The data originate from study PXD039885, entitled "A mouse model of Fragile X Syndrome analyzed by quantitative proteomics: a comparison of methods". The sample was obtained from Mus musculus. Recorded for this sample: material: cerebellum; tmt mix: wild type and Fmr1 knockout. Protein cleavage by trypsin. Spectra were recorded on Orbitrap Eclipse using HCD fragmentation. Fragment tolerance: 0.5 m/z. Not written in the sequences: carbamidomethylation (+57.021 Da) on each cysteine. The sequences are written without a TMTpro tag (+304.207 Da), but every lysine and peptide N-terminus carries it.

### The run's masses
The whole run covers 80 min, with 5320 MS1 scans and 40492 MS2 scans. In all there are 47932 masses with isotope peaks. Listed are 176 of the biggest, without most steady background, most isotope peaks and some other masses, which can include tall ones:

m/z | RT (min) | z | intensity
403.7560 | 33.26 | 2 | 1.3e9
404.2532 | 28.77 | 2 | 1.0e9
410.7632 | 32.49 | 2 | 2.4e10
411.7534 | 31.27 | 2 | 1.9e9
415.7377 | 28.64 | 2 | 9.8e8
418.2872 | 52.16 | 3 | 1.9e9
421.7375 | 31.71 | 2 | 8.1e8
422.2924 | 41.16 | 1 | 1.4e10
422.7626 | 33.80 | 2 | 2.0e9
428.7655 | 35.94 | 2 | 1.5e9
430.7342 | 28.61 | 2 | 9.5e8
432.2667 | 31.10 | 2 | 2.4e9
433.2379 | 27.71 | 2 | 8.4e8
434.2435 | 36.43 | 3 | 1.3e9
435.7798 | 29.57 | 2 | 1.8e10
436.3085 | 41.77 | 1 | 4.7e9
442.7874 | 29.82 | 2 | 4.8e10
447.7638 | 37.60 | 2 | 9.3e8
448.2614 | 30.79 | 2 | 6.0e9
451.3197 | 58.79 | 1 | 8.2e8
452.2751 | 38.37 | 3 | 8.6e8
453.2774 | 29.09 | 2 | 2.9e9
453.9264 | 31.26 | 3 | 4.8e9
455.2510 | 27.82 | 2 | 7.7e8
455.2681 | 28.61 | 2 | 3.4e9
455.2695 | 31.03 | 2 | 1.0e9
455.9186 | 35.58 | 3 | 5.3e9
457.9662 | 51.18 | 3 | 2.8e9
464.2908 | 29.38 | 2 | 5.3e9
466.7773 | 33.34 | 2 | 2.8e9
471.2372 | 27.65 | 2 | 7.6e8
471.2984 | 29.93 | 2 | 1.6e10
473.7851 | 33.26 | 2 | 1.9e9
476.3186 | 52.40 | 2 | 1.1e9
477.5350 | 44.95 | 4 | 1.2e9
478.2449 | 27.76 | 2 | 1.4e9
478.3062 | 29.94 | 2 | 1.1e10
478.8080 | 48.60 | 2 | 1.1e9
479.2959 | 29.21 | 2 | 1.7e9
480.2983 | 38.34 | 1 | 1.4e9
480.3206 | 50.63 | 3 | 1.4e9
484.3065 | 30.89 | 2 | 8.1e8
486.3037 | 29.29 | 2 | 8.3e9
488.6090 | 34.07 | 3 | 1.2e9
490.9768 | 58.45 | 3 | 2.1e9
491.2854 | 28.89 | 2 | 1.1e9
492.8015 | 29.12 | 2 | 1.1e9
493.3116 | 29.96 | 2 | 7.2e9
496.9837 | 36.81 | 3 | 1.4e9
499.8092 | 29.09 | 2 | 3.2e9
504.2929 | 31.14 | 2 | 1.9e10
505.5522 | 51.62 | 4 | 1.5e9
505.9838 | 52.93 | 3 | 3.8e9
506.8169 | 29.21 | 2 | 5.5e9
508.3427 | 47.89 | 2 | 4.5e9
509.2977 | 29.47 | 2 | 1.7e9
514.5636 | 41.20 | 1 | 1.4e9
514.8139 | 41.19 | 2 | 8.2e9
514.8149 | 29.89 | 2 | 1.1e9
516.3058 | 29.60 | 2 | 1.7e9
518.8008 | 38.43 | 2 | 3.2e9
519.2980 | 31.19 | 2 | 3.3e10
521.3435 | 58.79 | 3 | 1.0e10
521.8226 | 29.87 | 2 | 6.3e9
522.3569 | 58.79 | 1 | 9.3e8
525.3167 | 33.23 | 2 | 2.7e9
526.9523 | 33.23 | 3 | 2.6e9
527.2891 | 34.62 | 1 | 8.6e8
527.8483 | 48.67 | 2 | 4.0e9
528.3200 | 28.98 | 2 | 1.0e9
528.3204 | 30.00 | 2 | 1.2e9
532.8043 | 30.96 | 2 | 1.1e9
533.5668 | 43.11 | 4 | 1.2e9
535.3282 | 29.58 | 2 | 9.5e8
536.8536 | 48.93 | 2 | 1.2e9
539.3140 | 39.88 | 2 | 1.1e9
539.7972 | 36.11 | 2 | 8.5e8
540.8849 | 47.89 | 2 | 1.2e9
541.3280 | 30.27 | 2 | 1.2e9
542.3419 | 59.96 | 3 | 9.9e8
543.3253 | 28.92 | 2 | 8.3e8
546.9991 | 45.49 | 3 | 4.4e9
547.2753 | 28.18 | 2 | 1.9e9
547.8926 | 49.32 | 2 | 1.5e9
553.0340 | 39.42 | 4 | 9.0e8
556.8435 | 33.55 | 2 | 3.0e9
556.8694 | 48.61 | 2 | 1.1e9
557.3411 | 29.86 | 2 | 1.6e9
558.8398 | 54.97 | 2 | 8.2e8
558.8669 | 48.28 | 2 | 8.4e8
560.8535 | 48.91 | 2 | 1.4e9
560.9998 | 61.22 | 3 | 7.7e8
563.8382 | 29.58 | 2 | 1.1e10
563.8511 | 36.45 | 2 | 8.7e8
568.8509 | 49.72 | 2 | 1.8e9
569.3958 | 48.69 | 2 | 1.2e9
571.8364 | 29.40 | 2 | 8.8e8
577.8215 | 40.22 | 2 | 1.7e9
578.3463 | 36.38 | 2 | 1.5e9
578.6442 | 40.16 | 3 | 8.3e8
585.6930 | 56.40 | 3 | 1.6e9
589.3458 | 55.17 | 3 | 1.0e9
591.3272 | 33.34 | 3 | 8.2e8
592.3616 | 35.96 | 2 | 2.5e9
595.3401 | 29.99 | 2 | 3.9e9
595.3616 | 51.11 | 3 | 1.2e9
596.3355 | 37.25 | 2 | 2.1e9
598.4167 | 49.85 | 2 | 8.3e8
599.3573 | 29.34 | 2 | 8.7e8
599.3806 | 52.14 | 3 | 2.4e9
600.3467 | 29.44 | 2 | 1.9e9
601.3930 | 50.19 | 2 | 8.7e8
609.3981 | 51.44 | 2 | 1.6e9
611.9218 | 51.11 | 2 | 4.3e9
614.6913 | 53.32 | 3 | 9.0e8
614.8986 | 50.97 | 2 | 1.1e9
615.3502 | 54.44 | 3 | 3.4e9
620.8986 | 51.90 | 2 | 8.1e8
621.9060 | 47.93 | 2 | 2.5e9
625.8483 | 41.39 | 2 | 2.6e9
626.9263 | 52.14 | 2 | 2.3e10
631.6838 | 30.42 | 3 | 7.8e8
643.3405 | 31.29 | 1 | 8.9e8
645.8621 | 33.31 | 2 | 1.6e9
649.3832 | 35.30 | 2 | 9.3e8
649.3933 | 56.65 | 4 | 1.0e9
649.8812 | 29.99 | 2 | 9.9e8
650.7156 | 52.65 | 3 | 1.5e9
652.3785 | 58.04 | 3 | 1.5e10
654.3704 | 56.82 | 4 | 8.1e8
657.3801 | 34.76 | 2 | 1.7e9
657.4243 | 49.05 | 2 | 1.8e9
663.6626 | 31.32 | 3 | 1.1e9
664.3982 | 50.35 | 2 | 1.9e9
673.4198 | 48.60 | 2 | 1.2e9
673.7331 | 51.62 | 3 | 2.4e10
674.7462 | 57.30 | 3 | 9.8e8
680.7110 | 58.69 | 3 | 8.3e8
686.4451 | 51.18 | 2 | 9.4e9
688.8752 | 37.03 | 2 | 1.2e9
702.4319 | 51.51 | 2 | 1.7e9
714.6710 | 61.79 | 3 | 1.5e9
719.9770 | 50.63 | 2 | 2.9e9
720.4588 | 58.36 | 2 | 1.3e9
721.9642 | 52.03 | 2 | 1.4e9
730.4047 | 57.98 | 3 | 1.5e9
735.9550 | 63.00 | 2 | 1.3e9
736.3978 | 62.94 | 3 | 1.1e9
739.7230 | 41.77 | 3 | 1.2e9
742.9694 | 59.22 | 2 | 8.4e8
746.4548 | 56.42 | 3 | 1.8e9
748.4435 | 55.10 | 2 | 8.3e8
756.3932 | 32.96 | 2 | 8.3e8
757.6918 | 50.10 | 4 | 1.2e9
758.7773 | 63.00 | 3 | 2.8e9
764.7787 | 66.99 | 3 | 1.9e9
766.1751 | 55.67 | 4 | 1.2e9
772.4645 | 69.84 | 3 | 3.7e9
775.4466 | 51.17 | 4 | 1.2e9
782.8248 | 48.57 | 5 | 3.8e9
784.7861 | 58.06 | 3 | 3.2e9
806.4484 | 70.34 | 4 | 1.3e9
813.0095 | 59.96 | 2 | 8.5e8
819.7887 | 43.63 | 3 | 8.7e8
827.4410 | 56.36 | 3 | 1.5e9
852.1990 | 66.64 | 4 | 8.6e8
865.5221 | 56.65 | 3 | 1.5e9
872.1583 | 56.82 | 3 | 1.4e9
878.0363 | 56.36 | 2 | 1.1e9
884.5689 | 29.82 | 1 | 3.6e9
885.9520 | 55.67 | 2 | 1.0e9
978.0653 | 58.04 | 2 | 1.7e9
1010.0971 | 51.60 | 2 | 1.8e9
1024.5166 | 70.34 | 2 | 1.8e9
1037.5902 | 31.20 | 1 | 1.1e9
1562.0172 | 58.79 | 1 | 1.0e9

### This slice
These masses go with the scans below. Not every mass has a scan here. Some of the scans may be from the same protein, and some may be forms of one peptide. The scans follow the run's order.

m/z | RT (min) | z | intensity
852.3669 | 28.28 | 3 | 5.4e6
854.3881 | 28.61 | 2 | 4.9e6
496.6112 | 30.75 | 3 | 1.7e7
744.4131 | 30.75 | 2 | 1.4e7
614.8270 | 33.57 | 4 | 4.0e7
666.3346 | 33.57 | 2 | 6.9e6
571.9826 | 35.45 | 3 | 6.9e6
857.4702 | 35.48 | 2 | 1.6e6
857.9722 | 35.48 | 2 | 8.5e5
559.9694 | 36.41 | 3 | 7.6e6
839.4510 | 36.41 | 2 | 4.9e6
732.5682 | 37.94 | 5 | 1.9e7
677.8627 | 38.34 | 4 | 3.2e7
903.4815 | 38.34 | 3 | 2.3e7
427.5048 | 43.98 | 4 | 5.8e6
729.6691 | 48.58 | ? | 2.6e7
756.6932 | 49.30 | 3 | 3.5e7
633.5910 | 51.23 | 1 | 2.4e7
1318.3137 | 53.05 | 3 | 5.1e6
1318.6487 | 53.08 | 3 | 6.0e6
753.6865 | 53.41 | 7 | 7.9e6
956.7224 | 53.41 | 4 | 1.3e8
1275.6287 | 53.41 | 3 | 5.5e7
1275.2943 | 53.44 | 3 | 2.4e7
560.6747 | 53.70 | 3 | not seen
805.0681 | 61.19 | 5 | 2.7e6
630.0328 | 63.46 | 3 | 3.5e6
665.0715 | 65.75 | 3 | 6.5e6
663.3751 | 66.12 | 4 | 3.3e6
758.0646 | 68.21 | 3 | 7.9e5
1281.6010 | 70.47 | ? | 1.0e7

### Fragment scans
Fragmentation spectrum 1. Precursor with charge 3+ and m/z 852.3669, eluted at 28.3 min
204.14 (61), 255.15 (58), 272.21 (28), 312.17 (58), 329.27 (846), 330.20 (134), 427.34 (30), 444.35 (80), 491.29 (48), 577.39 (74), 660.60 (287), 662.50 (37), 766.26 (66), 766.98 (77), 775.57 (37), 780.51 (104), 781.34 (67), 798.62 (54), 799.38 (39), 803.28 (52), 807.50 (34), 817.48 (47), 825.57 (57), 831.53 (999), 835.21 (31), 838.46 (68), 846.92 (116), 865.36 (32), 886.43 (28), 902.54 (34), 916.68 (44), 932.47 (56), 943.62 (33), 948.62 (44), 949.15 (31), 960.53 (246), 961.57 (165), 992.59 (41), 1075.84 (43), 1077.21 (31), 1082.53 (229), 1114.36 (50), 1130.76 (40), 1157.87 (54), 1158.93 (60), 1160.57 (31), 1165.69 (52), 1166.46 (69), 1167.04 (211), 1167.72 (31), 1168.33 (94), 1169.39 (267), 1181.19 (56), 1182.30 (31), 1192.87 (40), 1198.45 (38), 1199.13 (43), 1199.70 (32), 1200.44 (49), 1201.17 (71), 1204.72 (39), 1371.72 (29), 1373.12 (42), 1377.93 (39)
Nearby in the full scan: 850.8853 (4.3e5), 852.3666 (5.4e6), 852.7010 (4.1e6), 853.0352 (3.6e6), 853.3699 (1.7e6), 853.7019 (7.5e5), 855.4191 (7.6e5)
Peptide: GENM[Oxidation]EDRAQEDGQDSEDGPR, probability 0.99
Protein: Hepatoma-derived growth factor-related protein 2 (Hdgfl2, Q3UMU9)
Explained peaks: 272.21 y2; 329.27 y3; 444.35 y4; 660.60 y6; 775.57 y7; 960.53 y9; 1204.72 y11; 780.51 y14(2+); 902.54 y16(2+); 491.29 b2; 798.62 b11(2+); 948.62 b14(2+); 427.34 y4-NH3; 886.43 y8-NH3; 961.57 y9 13C

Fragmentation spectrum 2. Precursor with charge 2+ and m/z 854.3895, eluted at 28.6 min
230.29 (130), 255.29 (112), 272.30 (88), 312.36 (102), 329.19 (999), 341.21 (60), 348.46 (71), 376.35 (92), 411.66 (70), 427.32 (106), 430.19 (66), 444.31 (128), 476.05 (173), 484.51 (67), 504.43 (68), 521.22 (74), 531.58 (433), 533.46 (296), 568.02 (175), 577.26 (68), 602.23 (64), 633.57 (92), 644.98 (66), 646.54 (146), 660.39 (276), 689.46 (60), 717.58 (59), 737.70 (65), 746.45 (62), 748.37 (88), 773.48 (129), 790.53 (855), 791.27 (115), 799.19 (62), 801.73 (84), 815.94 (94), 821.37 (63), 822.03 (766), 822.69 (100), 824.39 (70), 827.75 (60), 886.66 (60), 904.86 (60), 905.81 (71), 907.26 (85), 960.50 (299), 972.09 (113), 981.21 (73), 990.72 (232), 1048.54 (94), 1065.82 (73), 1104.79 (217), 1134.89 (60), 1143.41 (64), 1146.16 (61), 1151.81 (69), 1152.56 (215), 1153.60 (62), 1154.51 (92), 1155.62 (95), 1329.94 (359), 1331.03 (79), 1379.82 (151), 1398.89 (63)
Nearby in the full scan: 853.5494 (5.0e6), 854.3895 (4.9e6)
Compared with scan 1, this peptide measures about 847.31 Da lighter. The peaks in common include scan 1's y2, y3, y4, y6 and y9.
Peptide: AQEDGQDSEDGPR, probability 0.99
Protein: Hepatoma-derived growth factor-related protein 2 (Hdgfl2, Q3UMU9)
Explained peaks: 272.30 y2; 329.19 y3; 444.31 y4; 660.39 y6; 960.50 y9; 376.35 b1; 504.43 b2; 633.57 b3; 748.37 b4; 1048.54 b7; 255.29 y2-NH3; 427.32 y4-NH3; 348.46 a1

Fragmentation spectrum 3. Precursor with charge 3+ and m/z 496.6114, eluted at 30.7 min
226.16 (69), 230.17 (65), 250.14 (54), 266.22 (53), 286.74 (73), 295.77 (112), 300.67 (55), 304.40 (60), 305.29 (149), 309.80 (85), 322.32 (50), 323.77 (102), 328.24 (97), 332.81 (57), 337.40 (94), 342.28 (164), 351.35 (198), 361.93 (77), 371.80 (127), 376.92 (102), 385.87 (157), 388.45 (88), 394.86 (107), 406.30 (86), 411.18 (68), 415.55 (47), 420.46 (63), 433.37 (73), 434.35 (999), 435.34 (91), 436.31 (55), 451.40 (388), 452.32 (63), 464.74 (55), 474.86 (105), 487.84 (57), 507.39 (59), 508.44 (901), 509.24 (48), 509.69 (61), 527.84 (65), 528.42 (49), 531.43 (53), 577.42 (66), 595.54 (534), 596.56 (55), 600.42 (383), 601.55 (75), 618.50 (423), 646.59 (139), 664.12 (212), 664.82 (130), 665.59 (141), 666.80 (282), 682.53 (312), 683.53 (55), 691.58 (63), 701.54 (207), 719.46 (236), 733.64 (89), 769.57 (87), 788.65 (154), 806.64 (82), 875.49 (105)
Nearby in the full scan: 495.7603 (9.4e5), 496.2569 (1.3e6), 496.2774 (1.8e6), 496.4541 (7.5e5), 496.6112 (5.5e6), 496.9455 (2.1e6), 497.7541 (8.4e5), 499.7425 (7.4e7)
Peptide: EPSTSSSGK, probability 0.99
Protein: SH3 and multiple ankyrin repeat domains protein 2 (Shank2, Q80Z38)
Explained peaks: 451.40 y1; 508.44 y2; 595.54 y3; 682.53 y4; 769.57 y5; 527.84 y8(2+); 434.35 b1; 531.43 b2; 618.50 b3; 719.46 b4; 806.64 b5; 433.37 y1-H2O; 577.42 y3-H2O; 600.42 b3-H2O; 351.35 b4-H2O(2+); 394.86 b5-H2O(2+); 875.49 b6-H2O; 406.30 a1; 435.34 b1 13C; 452.32 y1 13C; 596.56 y3 13C; 601.55 b3-H2O 13C; 683.53 y4 13C

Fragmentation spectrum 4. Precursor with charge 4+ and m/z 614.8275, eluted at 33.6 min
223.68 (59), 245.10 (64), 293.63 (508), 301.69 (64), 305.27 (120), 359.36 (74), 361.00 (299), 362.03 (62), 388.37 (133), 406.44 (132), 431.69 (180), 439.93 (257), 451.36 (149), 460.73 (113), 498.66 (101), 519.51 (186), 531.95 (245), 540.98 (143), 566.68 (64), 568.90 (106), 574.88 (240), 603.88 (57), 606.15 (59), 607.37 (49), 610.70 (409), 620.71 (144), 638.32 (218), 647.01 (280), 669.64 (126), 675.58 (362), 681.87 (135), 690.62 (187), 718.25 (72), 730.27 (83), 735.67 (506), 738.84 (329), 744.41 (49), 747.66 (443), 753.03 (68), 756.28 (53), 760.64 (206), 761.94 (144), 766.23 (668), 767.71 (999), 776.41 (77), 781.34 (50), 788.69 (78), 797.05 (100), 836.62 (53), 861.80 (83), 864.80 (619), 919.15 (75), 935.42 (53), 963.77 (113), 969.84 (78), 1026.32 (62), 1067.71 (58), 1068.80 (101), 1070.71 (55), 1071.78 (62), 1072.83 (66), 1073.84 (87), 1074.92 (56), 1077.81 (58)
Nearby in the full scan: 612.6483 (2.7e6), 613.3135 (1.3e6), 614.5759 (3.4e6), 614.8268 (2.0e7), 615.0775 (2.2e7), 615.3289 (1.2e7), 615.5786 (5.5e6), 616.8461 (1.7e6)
Peptide: TLTDEVNSPDSDRRDK, probability 0.99
Protein: SWI/SNF complex subunit SMARCC2 (Smarcc2, Q6PDG5)
Explained peaks: 451.36 y1; 566.68 y2; 439.93 y4(2+); 540.98 y6(2+); 690.62 y9(2+); 747.66 y10(2+); 797.05 y11(2+); 919.15 y13(2+); 969.84 y14(2+); 1026.32 y15(2+); 406.44 b1; 519.51 b2; 620.71 b3; 735.67 b4; 864.80 b5; 963.77 b6; 1077.81 b7; 669.64 b15(3+); 738.84 y10-H2O(2+); 647.01 y8(2+) or y14(3+); 861.80 y12(2+) or y4-NH3; 610.70 p-H2O(4+)

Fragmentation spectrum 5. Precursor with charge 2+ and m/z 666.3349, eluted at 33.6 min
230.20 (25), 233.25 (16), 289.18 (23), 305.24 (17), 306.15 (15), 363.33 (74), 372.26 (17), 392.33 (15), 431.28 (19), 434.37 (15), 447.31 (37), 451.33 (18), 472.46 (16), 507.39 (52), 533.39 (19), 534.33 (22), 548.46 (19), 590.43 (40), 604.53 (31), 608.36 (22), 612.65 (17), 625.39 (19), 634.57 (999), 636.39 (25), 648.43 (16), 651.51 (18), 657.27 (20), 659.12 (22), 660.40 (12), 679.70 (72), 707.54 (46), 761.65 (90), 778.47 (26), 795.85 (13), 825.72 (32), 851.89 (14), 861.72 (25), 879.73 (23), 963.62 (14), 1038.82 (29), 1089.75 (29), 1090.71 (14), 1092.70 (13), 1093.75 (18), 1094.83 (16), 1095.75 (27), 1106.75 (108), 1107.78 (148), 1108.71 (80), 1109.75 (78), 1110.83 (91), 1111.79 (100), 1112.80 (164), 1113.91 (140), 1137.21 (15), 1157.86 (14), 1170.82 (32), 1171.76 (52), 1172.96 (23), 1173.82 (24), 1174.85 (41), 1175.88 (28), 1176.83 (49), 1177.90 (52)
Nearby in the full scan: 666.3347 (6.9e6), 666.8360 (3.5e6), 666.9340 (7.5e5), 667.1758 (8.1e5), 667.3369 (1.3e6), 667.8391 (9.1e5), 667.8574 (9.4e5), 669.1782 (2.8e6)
Peptide: SDTVATM[Oxidation]MR, probability 0.85; alternatively SDTVATMM[Oxidation]R, probability 0.05
Protein: SH3 and multiple ankyrin repeat domains protein 2 (Shank2, Q80Z38)
Explained peaks for the first candidate: 507.39 b2; 707.54 b4; 778.47 b5; 879.73 b6; 289.18 y2-NH3; 590.43 b3-H2O; 861.72 b6-H2O

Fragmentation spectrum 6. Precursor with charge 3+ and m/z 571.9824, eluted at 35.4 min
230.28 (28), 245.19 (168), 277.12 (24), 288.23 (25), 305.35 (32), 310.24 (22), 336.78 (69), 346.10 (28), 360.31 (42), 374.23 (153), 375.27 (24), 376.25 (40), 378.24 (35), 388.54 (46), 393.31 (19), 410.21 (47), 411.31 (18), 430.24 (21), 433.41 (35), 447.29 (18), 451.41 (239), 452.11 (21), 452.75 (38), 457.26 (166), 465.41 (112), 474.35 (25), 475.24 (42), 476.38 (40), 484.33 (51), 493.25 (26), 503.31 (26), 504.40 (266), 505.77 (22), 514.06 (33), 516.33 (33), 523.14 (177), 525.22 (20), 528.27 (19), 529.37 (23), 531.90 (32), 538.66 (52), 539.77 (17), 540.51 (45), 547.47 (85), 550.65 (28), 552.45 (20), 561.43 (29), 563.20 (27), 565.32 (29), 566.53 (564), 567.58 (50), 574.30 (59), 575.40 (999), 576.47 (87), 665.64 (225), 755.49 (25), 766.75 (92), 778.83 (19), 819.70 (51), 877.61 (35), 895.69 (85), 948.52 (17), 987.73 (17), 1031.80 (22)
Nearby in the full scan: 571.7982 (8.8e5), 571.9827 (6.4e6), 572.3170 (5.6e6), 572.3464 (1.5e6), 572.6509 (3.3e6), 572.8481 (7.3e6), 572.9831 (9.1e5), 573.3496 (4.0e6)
Peptide: AGAAPM[Oxidation]ETVDK, probability 0.99
Protein: Selenoprotein H (Selenoh, Q3UQA7)
Explained peaks: 451.41 y1; 566.53 y2; 665.64 y3; 766.75 y4; 895.69 y5; 433.41 b2; 504.40 b3; 819.70 b6; 547.47 a4; 567.58 y2 13C

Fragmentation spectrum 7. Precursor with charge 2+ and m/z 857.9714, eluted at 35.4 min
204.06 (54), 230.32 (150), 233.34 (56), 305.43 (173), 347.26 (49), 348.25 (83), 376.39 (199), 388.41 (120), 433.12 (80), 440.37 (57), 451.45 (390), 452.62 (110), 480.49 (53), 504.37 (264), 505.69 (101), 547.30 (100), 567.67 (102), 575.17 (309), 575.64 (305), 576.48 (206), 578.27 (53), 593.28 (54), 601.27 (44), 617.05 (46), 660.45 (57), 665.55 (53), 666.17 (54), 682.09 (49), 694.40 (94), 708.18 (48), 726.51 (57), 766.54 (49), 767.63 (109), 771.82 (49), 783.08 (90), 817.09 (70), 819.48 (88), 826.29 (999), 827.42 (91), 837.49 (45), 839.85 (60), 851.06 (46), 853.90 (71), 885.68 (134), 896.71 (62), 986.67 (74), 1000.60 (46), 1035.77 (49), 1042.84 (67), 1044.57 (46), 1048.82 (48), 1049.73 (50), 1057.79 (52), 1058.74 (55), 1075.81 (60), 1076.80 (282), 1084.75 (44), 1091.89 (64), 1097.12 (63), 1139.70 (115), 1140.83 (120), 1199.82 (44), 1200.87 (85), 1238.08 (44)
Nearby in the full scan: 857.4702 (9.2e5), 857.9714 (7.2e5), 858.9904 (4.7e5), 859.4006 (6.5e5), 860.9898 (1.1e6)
Peptide: AGAAPM[Oxidation]ETVDK as its M+1 isotope, probability 0.99
Protein: Selenoprotein H (Selenoh, Q3UQA7)
Explained peaks: 451.45 y1; 665.55 y3; 766.54 y4; 1139.70 y7; 376.39 b1; 504.37 b3; 575.64 b4; 819.48 b6; 1049.73 b8; 348.25 a1; 452.62 y1 13C

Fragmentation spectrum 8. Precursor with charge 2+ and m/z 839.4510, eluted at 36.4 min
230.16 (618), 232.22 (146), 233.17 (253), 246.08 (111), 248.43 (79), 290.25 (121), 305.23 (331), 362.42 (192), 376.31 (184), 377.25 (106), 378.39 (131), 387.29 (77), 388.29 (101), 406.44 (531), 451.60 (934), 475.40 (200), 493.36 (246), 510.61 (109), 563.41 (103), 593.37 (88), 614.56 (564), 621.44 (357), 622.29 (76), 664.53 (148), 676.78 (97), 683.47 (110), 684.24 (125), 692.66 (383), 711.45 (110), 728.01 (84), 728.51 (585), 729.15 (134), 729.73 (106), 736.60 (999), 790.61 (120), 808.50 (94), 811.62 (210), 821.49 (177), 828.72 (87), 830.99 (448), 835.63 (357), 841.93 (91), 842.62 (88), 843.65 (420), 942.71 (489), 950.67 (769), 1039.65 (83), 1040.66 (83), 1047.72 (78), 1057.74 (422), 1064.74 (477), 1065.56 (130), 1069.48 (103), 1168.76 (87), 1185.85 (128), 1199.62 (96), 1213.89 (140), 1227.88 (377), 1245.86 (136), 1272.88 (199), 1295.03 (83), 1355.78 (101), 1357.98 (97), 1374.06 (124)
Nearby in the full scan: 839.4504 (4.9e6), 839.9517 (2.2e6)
Peptide: TSQDVDNYK, probability 0.99
Protein: Inositol 1,4,5-trisphosphate-gated calcium channel ITPR1 (Itpr1, P11881)
Explained peaks: 451.60 y1; 614.56 y2; 728.51 y3; 843.65 y4; 942.71 y5; 1057.74 y6; 1185.85 y7; 1272.88 y8; 406.44 b1; 493.36 b2; 621.44 b3; 736.60 b4; 835.63 b5; 950.67 b6; 1064.74 b7; 1227.88 b8; 1040.66 y6-NH3; 1168.76 y7-NH3; 475.40 b2-H2O; 1047.72 b7-NH3; 378.39 a1; 622.29 b3 13C; 1065.56 b7 13C

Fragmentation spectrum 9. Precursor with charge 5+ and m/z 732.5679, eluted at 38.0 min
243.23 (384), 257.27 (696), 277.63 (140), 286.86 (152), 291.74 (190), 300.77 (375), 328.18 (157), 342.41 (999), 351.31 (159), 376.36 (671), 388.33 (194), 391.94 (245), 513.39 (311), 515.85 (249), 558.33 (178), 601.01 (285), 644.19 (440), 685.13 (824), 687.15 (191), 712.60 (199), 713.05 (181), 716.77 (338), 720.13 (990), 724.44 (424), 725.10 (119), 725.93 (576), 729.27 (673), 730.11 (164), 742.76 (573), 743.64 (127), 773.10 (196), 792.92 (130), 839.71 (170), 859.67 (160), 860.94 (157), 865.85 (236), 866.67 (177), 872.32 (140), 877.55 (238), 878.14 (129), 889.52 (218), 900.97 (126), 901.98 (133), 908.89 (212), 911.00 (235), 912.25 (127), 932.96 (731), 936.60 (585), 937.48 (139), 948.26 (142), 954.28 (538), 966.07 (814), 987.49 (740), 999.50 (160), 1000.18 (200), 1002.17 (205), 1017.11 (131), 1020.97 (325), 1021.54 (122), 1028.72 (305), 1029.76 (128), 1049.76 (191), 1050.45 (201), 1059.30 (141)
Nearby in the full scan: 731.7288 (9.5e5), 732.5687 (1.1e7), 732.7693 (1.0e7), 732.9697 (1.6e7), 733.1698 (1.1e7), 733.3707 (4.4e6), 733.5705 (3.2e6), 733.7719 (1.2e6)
Peptide: AHSTVETERLDQEEM[Oxidation]VDKPDIGSYER, probability 0.99
Protein: DmX-like protein 2 (Dmxl2, Q8BPN8)
Explained peaks: 724.44 y6; 936.60 y8; 685.13 y9(2+); 742.76 y10(2+); 954.28 y21(3+); 1020.97 y23(3+); 376.36 b1; 513.39 b2; 257.27 b2(2+); 300.77 b3(2+); 351.31 b4(2+); 515.85 b7(2+); 900.97 b13(2+); 644.19 b14(3+); 1017.11 b21(3+); 1049.76 y24(3+) or y15-H2O(2+); 729.27 p-H2O(5+); 937.48 y8 13C

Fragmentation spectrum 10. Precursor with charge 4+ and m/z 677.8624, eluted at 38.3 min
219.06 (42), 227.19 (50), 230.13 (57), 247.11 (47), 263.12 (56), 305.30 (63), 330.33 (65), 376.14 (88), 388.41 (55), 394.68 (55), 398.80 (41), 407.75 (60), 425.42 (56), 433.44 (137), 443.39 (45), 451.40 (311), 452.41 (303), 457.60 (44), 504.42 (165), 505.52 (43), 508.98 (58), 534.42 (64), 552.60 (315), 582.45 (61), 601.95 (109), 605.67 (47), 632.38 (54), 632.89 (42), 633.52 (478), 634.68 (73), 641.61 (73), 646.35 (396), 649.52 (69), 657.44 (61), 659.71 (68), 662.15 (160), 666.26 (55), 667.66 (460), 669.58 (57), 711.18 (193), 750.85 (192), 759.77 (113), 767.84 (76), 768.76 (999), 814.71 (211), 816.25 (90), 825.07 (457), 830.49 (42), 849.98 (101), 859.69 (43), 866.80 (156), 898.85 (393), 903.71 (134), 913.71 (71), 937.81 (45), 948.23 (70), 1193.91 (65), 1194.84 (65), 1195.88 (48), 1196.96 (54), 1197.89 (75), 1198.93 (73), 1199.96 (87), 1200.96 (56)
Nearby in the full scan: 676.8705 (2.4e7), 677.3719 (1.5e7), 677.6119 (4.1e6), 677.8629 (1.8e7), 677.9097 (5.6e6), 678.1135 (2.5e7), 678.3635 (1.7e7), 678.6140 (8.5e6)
Peptide: QAEPEKEDIM[Oxidation]VM[Oxidation]DTK, probability 0.99
Protein: Inositol 1,4,5-trisphosphate-gated calcium channel ITPR1 (Itpr1, P11881)
Explained peaks: 451.40 y1; 552.60 y2; 667.66 y3; 814.71 y4; 913.71 y5; 457.60 y5(2+); 433.44 b1; 504.42 b2; 633.52 b3; 859.69 b5; 646.35 b6(2+); 711.18 b7(2+); 768.76 b8(2+); 825.07 b9(2+); 898.85 b10(2+); 948.23 b11(2+); 534.42 y2-H2O; 649.52 y3-H2O; 816.25 b9-H2O(2+); 759.77 b8-H2O(2+) or y14(3+); 505.52 b2 13C; 634.68 b3 13C

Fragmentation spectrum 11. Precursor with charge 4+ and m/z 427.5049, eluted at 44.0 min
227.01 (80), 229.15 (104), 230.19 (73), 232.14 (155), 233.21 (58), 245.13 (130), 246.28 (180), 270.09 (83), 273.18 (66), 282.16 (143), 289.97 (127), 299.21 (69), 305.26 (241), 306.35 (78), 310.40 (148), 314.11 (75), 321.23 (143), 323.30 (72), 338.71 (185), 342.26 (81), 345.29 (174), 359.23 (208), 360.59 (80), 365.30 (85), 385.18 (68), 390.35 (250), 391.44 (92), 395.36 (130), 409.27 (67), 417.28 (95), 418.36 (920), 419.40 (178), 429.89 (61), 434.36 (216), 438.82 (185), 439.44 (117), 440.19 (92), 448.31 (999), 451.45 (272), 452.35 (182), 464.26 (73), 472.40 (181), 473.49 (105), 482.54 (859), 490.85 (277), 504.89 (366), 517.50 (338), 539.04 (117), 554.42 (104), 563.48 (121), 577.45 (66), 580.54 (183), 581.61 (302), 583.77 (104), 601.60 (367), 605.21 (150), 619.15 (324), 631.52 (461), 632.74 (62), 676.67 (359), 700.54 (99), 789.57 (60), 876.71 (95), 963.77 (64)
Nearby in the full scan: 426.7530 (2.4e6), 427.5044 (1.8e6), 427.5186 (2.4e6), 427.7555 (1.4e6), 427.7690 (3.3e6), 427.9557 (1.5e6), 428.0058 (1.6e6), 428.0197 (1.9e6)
Peptide: IVNLSSLGHHLGR, probability 0.99
Protein: Retinol dehydrogenase 11 (Rdh11, Q9QYF1)
Explained peaks: 232.14 y2; 345.29 y3; 619.15 y5; 310.40 y5(2+); 676.67 y6; 338.71 y6(2+); 789.57 y7; 395.36 y7(2+); 876.71 y8; 438.82 y8(2+); 963.77 y9; 539.04 y10(2+); 418.36 b1; 517.50 b2; 631.52 b3; 464.26 y4-H2O; 429.89 y8-H2O(2+); 390.35 a1; 482.54 y9(2+) or y4; 419.40 b1 13C

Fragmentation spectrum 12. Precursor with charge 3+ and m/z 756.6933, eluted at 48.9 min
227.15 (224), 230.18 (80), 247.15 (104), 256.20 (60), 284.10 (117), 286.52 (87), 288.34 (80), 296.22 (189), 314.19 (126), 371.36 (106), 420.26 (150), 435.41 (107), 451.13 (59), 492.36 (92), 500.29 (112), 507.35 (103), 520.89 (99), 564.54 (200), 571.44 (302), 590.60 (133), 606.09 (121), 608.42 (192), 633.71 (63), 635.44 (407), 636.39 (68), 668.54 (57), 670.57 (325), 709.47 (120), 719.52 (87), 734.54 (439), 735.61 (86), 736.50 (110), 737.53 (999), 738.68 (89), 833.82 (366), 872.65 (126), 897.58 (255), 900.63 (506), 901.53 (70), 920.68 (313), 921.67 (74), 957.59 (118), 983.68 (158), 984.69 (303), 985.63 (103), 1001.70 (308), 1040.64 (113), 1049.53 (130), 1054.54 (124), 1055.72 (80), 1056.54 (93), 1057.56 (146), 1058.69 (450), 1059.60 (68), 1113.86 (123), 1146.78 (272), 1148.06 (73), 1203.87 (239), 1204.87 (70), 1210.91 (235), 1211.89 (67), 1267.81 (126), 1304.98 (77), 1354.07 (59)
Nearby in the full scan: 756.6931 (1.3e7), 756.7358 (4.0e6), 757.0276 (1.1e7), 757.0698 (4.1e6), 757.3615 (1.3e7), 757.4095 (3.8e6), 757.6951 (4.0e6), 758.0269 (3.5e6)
Peptide: DSTEYTGPESYVAEM[Oxidation]IR, probability 0.99
Protein: Inositol 1,4,5-trisphosphate-gated calcium channel ITPR1 (Itpr1, P11881)
Explained peaks: 288.34 y2; 435.41 y3; 564.54 y4; 635.44 y5; 734.54 y6; 897.58 y7; 984.69 y8; 606.09 y10(2+); 1267.81 y11; 420.26 b1; 507.35 b2; 608.42 b3; 737.53 b4; 900.63 b5; 451.13 b5(2+); 1001.70 b6; 1058.69 b7; 719.52 b4-H2O; 983.68 b6-H2O; 1040.64 b7-H2O; 872.65 y15-H2O(2+) or a5; 636.39 y5 13C; 735.61 y6 13C; 738.68 b4 13C; 901.53 b5 13C; 985.63 y8 13C; 1059.60 b7 13C

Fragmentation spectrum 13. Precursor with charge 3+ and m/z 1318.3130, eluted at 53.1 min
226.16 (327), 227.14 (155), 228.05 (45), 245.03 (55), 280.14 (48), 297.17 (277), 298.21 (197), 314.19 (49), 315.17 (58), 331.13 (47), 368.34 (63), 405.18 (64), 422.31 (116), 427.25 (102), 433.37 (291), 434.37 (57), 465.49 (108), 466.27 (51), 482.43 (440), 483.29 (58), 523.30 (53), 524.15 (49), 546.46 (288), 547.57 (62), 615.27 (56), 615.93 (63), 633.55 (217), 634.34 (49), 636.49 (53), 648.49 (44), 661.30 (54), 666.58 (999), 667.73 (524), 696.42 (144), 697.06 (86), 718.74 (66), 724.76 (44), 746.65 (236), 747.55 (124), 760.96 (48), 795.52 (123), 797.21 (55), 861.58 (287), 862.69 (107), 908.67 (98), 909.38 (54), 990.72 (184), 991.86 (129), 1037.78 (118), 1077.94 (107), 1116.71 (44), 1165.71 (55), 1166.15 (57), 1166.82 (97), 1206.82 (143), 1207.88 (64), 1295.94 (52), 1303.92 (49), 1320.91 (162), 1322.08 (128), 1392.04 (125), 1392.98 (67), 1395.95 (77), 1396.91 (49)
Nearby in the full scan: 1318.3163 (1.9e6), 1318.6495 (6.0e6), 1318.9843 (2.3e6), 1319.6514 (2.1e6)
Peptide: QISIDESENAELPQAPEAENSTEQELEPSPPLR as its M+1 isotope, probability 0.95
Protein: Inositol 1,4,5-trisphosphate-gated calcium channel ITPR1 (Itpr1, P11881)
Explained peaks: 482.43 y4; 666.58 y6; 795.52 y7; 908.67 y8; 1037.78 y9; 1165.71 y10; 1395.95 y12; 433.37 b1; 546.46 b2; 633.55 b3; 746.65 b4; 861.58 b5; 990.72 b6; 1206.82 b8; 1320.91 b9; 1392.04 b10; 368.34 y3-NH3; 465.49 y4-NH3; 1303.92 b9-NH3; 434.37 b1 13C; 483.29 y4 13C; 547.57 b2 13C; 667.73 y6 13C; 747.55 b4 13C; 862.69 b5 13C; 991.86 b6 13C; 1207.88 b8 13C; 1322.08 b9 13C; 1392.98 b10 13C; 1396.91 y12 13C

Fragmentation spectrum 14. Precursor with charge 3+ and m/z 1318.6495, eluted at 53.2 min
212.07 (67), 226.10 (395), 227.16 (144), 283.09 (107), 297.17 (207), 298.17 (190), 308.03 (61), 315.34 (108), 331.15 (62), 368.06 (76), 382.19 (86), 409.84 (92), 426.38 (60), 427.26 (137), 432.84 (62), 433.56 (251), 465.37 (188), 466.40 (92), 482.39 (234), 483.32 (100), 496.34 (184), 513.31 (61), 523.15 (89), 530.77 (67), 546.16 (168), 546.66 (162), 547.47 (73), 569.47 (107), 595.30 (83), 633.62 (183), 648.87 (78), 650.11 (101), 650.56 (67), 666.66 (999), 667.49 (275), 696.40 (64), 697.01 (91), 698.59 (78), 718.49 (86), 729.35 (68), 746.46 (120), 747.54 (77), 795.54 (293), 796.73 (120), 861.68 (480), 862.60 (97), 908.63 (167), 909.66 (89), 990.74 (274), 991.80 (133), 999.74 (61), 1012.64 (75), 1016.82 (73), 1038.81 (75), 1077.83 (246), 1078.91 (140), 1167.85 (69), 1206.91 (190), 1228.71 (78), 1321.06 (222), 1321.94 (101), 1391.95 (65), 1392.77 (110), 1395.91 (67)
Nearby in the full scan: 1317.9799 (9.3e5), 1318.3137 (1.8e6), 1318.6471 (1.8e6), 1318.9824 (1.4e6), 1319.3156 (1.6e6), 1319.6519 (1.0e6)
Peptide: QISIDESENAELPQAPEAENSTEQELEPSPPLR as its M+2 isotope, probability 0.95
Protein: Inositol 1,4,5-trisphosphate-gated calcium channel ITPR1 (Itpr1, P11881)
Explained peaks: 482.39 y4; 569.47 y5; 666.66 y6; 795.54 y7; 908.63 y8; 1395.91 y12; 698.59 y12(2+); 433.56 b1; 546.66 b2; 633.62 b3; 861.68 b5; 990.74 b6; 1077.83 b7; 1206.91 b8; 1391.95 b10; 1038.81 y19-H2O(2+); 1321.06 b22-H2O(2+) or b9; 483.32 y4 13C; 547.47 b2 13C; 667.49 y6 13C; 796.73 y7 13C; 862.60 b5 13C; 909.66 y8 13C; 991.80 b6 13C

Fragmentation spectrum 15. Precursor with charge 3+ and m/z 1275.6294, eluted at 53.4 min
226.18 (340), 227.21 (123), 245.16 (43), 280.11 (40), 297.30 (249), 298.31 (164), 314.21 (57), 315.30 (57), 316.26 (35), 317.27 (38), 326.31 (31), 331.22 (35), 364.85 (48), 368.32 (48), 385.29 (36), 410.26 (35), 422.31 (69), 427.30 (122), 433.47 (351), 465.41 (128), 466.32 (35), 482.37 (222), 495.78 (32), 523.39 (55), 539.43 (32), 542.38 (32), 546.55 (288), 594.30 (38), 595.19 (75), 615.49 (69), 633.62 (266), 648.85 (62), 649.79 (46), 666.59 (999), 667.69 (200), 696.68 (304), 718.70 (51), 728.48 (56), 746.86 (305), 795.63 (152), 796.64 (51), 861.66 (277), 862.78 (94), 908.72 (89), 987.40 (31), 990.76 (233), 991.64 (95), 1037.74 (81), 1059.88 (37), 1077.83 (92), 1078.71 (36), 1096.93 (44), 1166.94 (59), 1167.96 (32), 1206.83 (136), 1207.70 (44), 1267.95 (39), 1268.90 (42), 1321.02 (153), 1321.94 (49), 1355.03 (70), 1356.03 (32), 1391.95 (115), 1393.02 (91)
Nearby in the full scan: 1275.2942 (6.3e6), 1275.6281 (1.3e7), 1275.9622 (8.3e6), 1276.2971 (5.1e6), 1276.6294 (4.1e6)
Peptide: QISIDESENAELPQAPEAENSTEELEPSPPLR as its M+1 isotope, probability 0.98
Protein: a variant or close relative of Inositol 1,4,5-trisphosphate-gated calcium channel ITPR1 (Itpr1, P11881)
Explained peaks: 482.37 y4; 666.59 y6; 795.63 y7; 908.72 y8; 1037.74 y9; 1166.94 y10; 1267.95 y11; 433.47 b1; 546.55 b2; 633.62 b3; 746.86 b4; 861.66 b5; 990.76 b6; 1077.83 b7; 1206.83 b8; 1391.95 b10; 696.68 b10(2+); 368.32 y3-NH3; 465.41 y4-NH3; 615.49 b3-H2O; 718.70 a4; 1321.02 b22-H2O(2+) or b9; 466.32 y4-NH3 13C; 667.69 y6 13C; 796.64 y7 13C; 862.78 b5 13C; 991.64 b6 13C; 1167.96 y10 13C; 1207.70 b8 13C; 1393.02 b10 13C

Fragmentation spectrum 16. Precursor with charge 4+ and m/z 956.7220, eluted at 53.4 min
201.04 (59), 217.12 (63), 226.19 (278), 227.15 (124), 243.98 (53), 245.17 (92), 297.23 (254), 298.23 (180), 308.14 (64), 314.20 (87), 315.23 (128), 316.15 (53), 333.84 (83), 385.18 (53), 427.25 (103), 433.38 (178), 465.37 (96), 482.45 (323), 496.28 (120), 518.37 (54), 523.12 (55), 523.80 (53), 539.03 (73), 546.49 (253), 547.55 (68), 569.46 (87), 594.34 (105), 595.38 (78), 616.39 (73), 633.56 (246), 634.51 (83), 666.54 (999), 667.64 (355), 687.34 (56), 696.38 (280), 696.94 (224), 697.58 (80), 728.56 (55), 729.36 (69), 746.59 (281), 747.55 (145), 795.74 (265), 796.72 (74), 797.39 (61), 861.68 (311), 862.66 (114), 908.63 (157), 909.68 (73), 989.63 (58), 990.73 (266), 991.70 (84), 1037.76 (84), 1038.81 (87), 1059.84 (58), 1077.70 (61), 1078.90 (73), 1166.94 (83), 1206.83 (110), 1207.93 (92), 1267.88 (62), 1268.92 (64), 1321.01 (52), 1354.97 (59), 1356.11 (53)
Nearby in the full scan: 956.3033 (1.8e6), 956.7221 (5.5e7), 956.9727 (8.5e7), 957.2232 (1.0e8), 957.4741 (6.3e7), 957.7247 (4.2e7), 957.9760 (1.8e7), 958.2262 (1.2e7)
Peptide: QISIDESENAELPQAPEAENSTEELEPSPPLR, probability 0.99
Protein: a variant or close relative of Inositol 1,4,5-trisphosphate-gated calcium channel ITPR1 (Itpr1, P11881)
Explained peaks: 482.45 y4; 569.46 y5; 666.54 y6; 333.84 y6(2+); 908.63 y8; 1037.76 y9; 1267.88 y11; 433.38 b1; 546.49 b2; 633.56 b3; 746.59 b4; 861.68 b5; 990.73 b6; 1077.70 b7; 1206.83 b8; 1078.90 b17(2+); 465.37 y4-NH3; 1038.81 y19-H2O(2+); 728.56 b4-H2O; 547.55 b2 13C; 634.51 b3 13C; 667.64 y6 13C; 747.55 b4 13C; 862.66 b5 13C; 909.68 y8 13C; 991.70 b6 13C; 1207.93 b8 13C

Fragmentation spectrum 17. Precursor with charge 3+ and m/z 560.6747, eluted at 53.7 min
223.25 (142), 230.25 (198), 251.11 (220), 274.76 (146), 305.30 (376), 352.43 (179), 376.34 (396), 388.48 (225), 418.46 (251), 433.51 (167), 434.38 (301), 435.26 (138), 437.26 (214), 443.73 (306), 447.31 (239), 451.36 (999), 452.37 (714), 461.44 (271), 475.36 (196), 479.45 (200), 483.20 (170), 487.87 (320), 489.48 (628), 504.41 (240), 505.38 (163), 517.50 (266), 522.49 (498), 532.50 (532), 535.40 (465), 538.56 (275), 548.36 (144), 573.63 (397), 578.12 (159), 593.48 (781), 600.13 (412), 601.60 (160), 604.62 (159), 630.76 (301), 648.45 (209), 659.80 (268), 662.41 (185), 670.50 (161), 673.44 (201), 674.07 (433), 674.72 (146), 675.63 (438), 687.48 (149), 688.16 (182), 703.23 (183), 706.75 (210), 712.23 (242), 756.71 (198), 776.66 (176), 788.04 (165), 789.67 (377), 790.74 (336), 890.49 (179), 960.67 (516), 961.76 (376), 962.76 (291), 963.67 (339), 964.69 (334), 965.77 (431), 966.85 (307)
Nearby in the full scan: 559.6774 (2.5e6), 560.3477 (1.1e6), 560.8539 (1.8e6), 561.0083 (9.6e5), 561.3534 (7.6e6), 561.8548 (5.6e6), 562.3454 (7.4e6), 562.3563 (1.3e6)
Peptide: ALWNNALAAK, probability 0.99
Protein: Ubiquitin carboxyl-terminal hydrolase 34 (Usp34, Q6ZQ93)
Explained peaks: 451.36 y1; 522.49 y2; 593.48 y3; 376.34 b1; 489.48 b2; 675.63 b3; 789.67 b4; 487.87 b6(2+); 504.41 y2-H2O; 535.40 b7-H2O(2+); 461.44 a2

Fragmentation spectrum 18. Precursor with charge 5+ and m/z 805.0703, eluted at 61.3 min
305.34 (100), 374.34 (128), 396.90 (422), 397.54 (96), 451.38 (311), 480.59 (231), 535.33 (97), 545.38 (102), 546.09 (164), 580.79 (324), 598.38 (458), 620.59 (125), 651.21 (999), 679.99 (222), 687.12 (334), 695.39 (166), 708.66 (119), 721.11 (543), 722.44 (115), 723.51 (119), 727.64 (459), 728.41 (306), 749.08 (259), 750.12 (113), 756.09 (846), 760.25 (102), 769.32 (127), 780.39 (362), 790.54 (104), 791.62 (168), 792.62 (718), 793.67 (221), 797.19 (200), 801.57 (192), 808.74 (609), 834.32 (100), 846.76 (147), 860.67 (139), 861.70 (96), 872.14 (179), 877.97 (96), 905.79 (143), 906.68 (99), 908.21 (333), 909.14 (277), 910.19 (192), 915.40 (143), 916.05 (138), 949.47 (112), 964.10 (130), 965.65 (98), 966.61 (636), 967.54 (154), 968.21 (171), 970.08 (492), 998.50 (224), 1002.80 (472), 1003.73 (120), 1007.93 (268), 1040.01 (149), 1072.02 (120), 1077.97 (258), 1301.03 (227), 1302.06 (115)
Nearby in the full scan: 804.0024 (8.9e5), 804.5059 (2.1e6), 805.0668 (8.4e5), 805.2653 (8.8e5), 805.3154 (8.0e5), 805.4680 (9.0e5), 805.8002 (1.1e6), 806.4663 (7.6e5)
Peptide: ATNRPDIIDPAILRPGRLDQLIYIPLPDEK, probability 0.90
Protein: Transitional endoplasmic reticulum ATPase (Vcp, Q01853)
Explained peaks: 451.38 y1; 580.79 y2; 695.39 y3; 792.62 y4; 396.90 y4(2+); 905.79 y5; 1002.80 y6; 908.21 y21(3+); 374.34 b4(2+); 480.59 b6(2+); 1301.03 b9; 651.21 b9(2+); 877.97 b21(3+); 1040.01 b25(3+); 791.62 b12(2+) or b19-H2O(3+); 793.67 y4 13C; 906.68 y5 13C; 1003.73 y6 13C; 1302.06 b9 13C

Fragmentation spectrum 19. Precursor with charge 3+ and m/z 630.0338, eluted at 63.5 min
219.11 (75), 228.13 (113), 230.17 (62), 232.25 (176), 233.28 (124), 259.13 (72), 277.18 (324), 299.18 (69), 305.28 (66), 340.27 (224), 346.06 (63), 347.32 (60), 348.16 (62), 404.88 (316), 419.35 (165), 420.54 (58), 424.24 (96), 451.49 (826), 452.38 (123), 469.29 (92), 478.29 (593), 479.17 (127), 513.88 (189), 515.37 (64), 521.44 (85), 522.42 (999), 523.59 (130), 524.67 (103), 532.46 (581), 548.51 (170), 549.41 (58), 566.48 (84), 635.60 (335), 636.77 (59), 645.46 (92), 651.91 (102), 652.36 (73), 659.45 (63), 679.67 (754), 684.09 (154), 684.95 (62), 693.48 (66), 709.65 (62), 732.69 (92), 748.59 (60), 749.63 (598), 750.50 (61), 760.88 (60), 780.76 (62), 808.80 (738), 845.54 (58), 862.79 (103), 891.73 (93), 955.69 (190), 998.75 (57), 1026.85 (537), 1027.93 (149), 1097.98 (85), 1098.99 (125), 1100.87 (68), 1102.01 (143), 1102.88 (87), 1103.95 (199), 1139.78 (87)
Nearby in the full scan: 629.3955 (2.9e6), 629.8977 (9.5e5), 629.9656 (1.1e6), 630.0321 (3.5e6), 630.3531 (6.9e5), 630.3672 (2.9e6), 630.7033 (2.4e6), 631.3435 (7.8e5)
Peptide: NLFEM[Oxidation]AINLAK, probability 0.99
Protein: Vacuolar protein sorting-associated protein 11 homolog (Vps11, Q91W86)
Explained peaks: 451.49 y1; 522.42 y2; 635.60 y3; 749.63 y4; 862.79 y5; 419.35 b1; 532.46 b2; 808.80 b4; 404.88 b4(2+); 955.69 b5; 478.29 b5(2+); 1026.85 b6; 513.88 b6(2+); 1139.78 b7; 684.09 b9(2+); 732.69 y4-NH3; 515.37 b2-NH3; 469.29 b5-H2O(2+); 420.54 b1 13C; 452.38 y1 13C; 523.59 y2 13C; 636.77 y3 13C; 750.50 y4 13C; 1027.93 b6 13C

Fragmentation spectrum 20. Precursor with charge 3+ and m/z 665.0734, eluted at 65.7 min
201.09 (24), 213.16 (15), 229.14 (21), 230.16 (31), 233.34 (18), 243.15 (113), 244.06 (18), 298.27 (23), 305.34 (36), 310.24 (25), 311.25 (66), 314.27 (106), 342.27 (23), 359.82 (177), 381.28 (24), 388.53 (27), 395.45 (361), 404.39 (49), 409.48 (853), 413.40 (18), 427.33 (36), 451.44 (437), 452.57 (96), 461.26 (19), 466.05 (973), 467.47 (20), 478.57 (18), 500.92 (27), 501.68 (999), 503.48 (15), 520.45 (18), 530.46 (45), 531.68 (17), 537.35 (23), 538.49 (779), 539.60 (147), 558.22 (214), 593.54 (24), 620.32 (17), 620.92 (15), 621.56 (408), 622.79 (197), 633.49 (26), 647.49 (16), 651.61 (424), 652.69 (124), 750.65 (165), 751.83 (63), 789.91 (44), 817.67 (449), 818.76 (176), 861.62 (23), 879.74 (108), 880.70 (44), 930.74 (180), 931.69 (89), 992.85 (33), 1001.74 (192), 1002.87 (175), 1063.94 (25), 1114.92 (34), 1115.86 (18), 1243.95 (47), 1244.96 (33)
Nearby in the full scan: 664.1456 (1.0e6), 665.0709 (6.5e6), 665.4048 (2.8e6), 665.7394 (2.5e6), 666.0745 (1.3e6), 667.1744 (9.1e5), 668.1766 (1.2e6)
Peptide: VGCPVLALEVLSK, probability 0.99
Protein: DmX-like protein 2 (Dmxl2, Q8BPN8)
Explained peaks: 451.44 y1; 538.49 y2; 651.61 y3; 750.65 y4; 879.74 y5; 992.85 y6; 1063.94 y7; 404.39 b1; 621.56 b3; 359.82 b4(2+); 817.67 b5; 409.48 b5(2+); 930.74 b6; 466.05 b6(2+); 1001.74 b7; 501.68 b7(2+); 1114.92 b8; 558.22 b8(2+); 1243.95 b9; 633.49 y3-H2O; 861.62 y5-H2O; 593.54 a3; 452.57 y1 13C; 539.60 y2 13C; 652.69 y3 13C; 751.83 y4 13C; 818.76 b5 13C; 880.70 y5 13C; 931.69 b6 13C; 1115.86 b8 13C; 1244.96 b9 13C

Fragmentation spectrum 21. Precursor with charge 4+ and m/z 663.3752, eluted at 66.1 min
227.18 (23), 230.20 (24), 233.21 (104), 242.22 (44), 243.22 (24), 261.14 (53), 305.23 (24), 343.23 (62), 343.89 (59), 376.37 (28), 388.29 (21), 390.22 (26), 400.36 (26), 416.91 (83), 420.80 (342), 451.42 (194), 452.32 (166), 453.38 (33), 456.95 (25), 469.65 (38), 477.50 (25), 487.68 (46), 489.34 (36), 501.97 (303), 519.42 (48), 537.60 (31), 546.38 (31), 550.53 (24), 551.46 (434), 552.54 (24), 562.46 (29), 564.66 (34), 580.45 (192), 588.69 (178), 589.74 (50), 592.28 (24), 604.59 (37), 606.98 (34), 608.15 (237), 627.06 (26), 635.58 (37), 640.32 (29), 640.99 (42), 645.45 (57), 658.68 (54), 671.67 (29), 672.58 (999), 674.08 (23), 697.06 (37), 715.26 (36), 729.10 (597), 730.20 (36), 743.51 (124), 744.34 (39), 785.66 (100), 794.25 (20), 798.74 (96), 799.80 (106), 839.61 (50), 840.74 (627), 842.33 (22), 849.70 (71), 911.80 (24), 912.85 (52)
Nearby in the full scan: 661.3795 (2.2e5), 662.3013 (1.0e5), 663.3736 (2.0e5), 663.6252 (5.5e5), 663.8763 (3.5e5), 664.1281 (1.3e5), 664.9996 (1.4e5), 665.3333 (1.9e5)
Peptide: N[Deamidated]M[Oxidation]GAHAVVLELLQIPYEK, probability 0.95
Protein: Inositol 1,4,5-trisphosphate-gated calcium channel ITPR1 (Itpr1, P11881)
Explained peaks: 451.42 y1; 580.45 y2; 743.51 y3; 840.74 y4; 420.80 y4(2+); 416.91 b5(2+); 501.97 b7(2+); 551.46 b8(2+); 608.15 b9(2+); 672.58 b10(2+); 729.10 b11(2+); 785.66 b12(2+); 562.46 y2-H2O; 744.34 y3 13C

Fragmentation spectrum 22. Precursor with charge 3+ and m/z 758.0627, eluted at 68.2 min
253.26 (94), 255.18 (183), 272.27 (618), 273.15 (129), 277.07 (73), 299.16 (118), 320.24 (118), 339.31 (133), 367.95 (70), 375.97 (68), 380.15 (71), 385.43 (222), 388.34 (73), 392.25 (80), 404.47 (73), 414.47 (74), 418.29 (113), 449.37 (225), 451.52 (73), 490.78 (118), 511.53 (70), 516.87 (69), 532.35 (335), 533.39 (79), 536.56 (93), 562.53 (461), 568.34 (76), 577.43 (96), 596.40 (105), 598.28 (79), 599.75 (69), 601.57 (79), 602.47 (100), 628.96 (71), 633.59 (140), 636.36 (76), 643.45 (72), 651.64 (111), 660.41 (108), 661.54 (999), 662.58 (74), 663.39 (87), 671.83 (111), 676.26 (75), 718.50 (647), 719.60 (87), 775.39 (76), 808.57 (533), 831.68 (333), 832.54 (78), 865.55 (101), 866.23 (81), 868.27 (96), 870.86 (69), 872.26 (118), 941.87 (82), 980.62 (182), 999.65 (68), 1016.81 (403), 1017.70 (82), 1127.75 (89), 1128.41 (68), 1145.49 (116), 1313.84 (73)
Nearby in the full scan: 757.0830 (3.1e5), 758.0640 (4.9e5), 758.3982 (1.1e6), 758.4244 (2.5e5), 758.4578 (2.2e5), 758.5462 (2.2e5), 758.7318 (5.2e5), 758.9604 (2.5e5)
Peptide: GSLVFGDM[Oxidation]EGQIWFLPR, probability 0.99
Protein: Vacuolar protein sorting-associated protein 11 homolog (Vps11, Q91W86)
Explained peaks: 272.27 y2; 385.43 y3; 532.35 y4; 718.50 y5; 831.68 y6; 1016.81 y8; 449.37 b2; 562.53 b3; 661.54 b4; 808.57 b5; 865.55 b6; 980.62 b7; 1127.75 b8; 628.96 b9(2+); 1313.84 b10; 255.18 y2-NH3; 999.65 y8-NH3; 643.45 b4-H2O; 533.39 y4 13C; 662.58 b4 13C; 719.60 y5 13C; 832.54 y6 13C; 1017.70 y8 13C

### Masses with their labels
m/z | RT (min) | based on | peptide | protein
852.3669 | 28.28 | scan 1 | GENM[Oxidation]EDRAQEDGQDSEDGPR | Hdgfl2
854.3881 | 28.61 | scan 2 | AQEDGQDSEDGPR | Hdgfl2
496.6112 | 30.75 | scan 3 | EPSTSSSGK | Shank2
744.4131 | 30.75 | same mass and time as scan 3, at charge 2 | EPSTSSSGK | Shank2
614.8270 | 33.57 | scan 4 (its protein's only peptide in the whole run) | TLTDEVNSPDSDRRDK | Smarcc2 (rests on one peptide)
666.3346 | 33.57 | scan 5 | SDTVATM[Oxidation]MR (site uncertain) | Shank2
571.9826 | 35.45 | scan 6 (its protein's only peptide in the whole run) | AGAAPM[Oxidation]ETVDK | Selenoh (rests on one peptide)
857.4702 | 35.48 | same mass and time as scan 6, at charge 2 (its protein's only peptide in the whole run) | AGAAPM[Oxidation]ETVDK | Selenoh (rests on one peptide)
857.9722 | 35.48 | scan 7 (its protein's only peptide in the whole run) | AGAAPM[Oxidation]ETVDK as its M+1 isotope | Selenoh (rests on one peptide)
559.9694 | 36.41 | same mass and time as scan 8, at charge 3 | TSQDVDNYK | Itpr1
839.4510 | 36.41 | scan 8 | TSQDVDNYK | Itpr1
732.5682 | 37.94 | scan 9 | AHSTVETERLDQEEM[Oxidation]VDKPDIGSYER | Dmxl2
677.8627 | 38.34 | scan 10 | QAEPEKEDIM[Oxidation]VM[Oxidation]DTK | Itpr1
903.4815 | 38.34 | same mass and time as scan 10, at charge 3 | QAEPEKEDIM[Oxidation]VM[Oxidation]DTK | Itpr1
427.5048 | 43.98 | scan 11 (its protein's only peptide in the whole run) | IVNLSSLGHHLGR | Rdh11 (rests on one peptide)
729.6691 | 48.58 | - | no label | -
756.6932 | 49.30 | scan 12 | DSTEYTGPESYVAEM[Oxidation]IR | Itpr1
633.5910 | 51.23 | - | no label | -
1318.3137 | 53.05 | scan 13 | QISIDESENAELPQAPEAENSTEQELEPSPPLR as its M+1 isotope | Itpr1
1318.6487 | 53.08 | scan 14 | QISIDESENAELPQAPEAENSTEQELEPSPPLR as its M+2 isotope | Itpr1
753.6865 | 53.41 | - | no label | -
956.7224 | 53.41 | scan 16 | QISIDESENAELPQAPEAENSTEELEPSPPLR | a variant or close relative of Itpr1
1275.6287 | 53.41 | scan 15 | QISIDESENAELPQAPEAENSTEELEPSPPLR as its M+1 isotope | a variant or close relative of Itpr1
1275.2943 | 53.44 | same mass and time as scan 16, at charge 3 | QISIDESENAELPQAPEAENSTEELEPSPPLR | a variant or close relative of Itpr1
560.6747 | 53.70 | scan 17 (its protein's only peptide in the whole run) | ALWNNALAAK | Usp34 (rests on one peptide)
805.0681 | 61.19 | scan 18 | ATNRPDIIDPAILRPGRLDQLIYIPLPDEK | Vcp
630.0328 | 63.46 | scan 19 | NLFEM[Oxidation]AINLAK | Vps11
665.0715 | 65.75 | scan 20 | VGCPVLALEVLSK | Dmxl2
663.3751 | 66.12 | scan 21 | N[Deamidated]M[Oxidation]GAHAVVLELLQIPYEK | Itpr1
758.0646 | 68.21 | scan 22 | GSLVFGDM[Oxidation]EGQIWFLPR | Vps11
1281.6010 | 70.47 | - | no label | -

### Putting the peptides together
- Scans 1 and 2: 2 peptides of Hepatoma-derived growth factor-related protein 2 (Hdgfl2, Q3UMU9). These scans cover residues 606-625 of its 669 residues.
- Scans 3 and 5: 2 peptides of SH3 and multiple ankyrin repeat domains protein 2 (Shank2, Q80Z38). These scans cover residues 564-572 and 664-672 of its 1476 residues.
- Scans 8, 10, 12, 13, 14, 15, 16 and 21: 6 peptides of Inositol 1,4,5-trisphosphate-gated calcium channel ITPR1 (Itpr1, P11881) or of its close relatives.
- Scans 9 and 20: 2 peptides of DmX-like protein 2 (Dmxl2, Q8BPN8). These scans cover residues 1894-1906 and 2096-2121 of its 3032 residues.
- Scans 19 and 22: 2 peptides of Vacuolar protein sorting-associated protein 11 homolog (Vps11, Q91W86). These scans cover residues 57-73 and 368-378 of its 941 residues.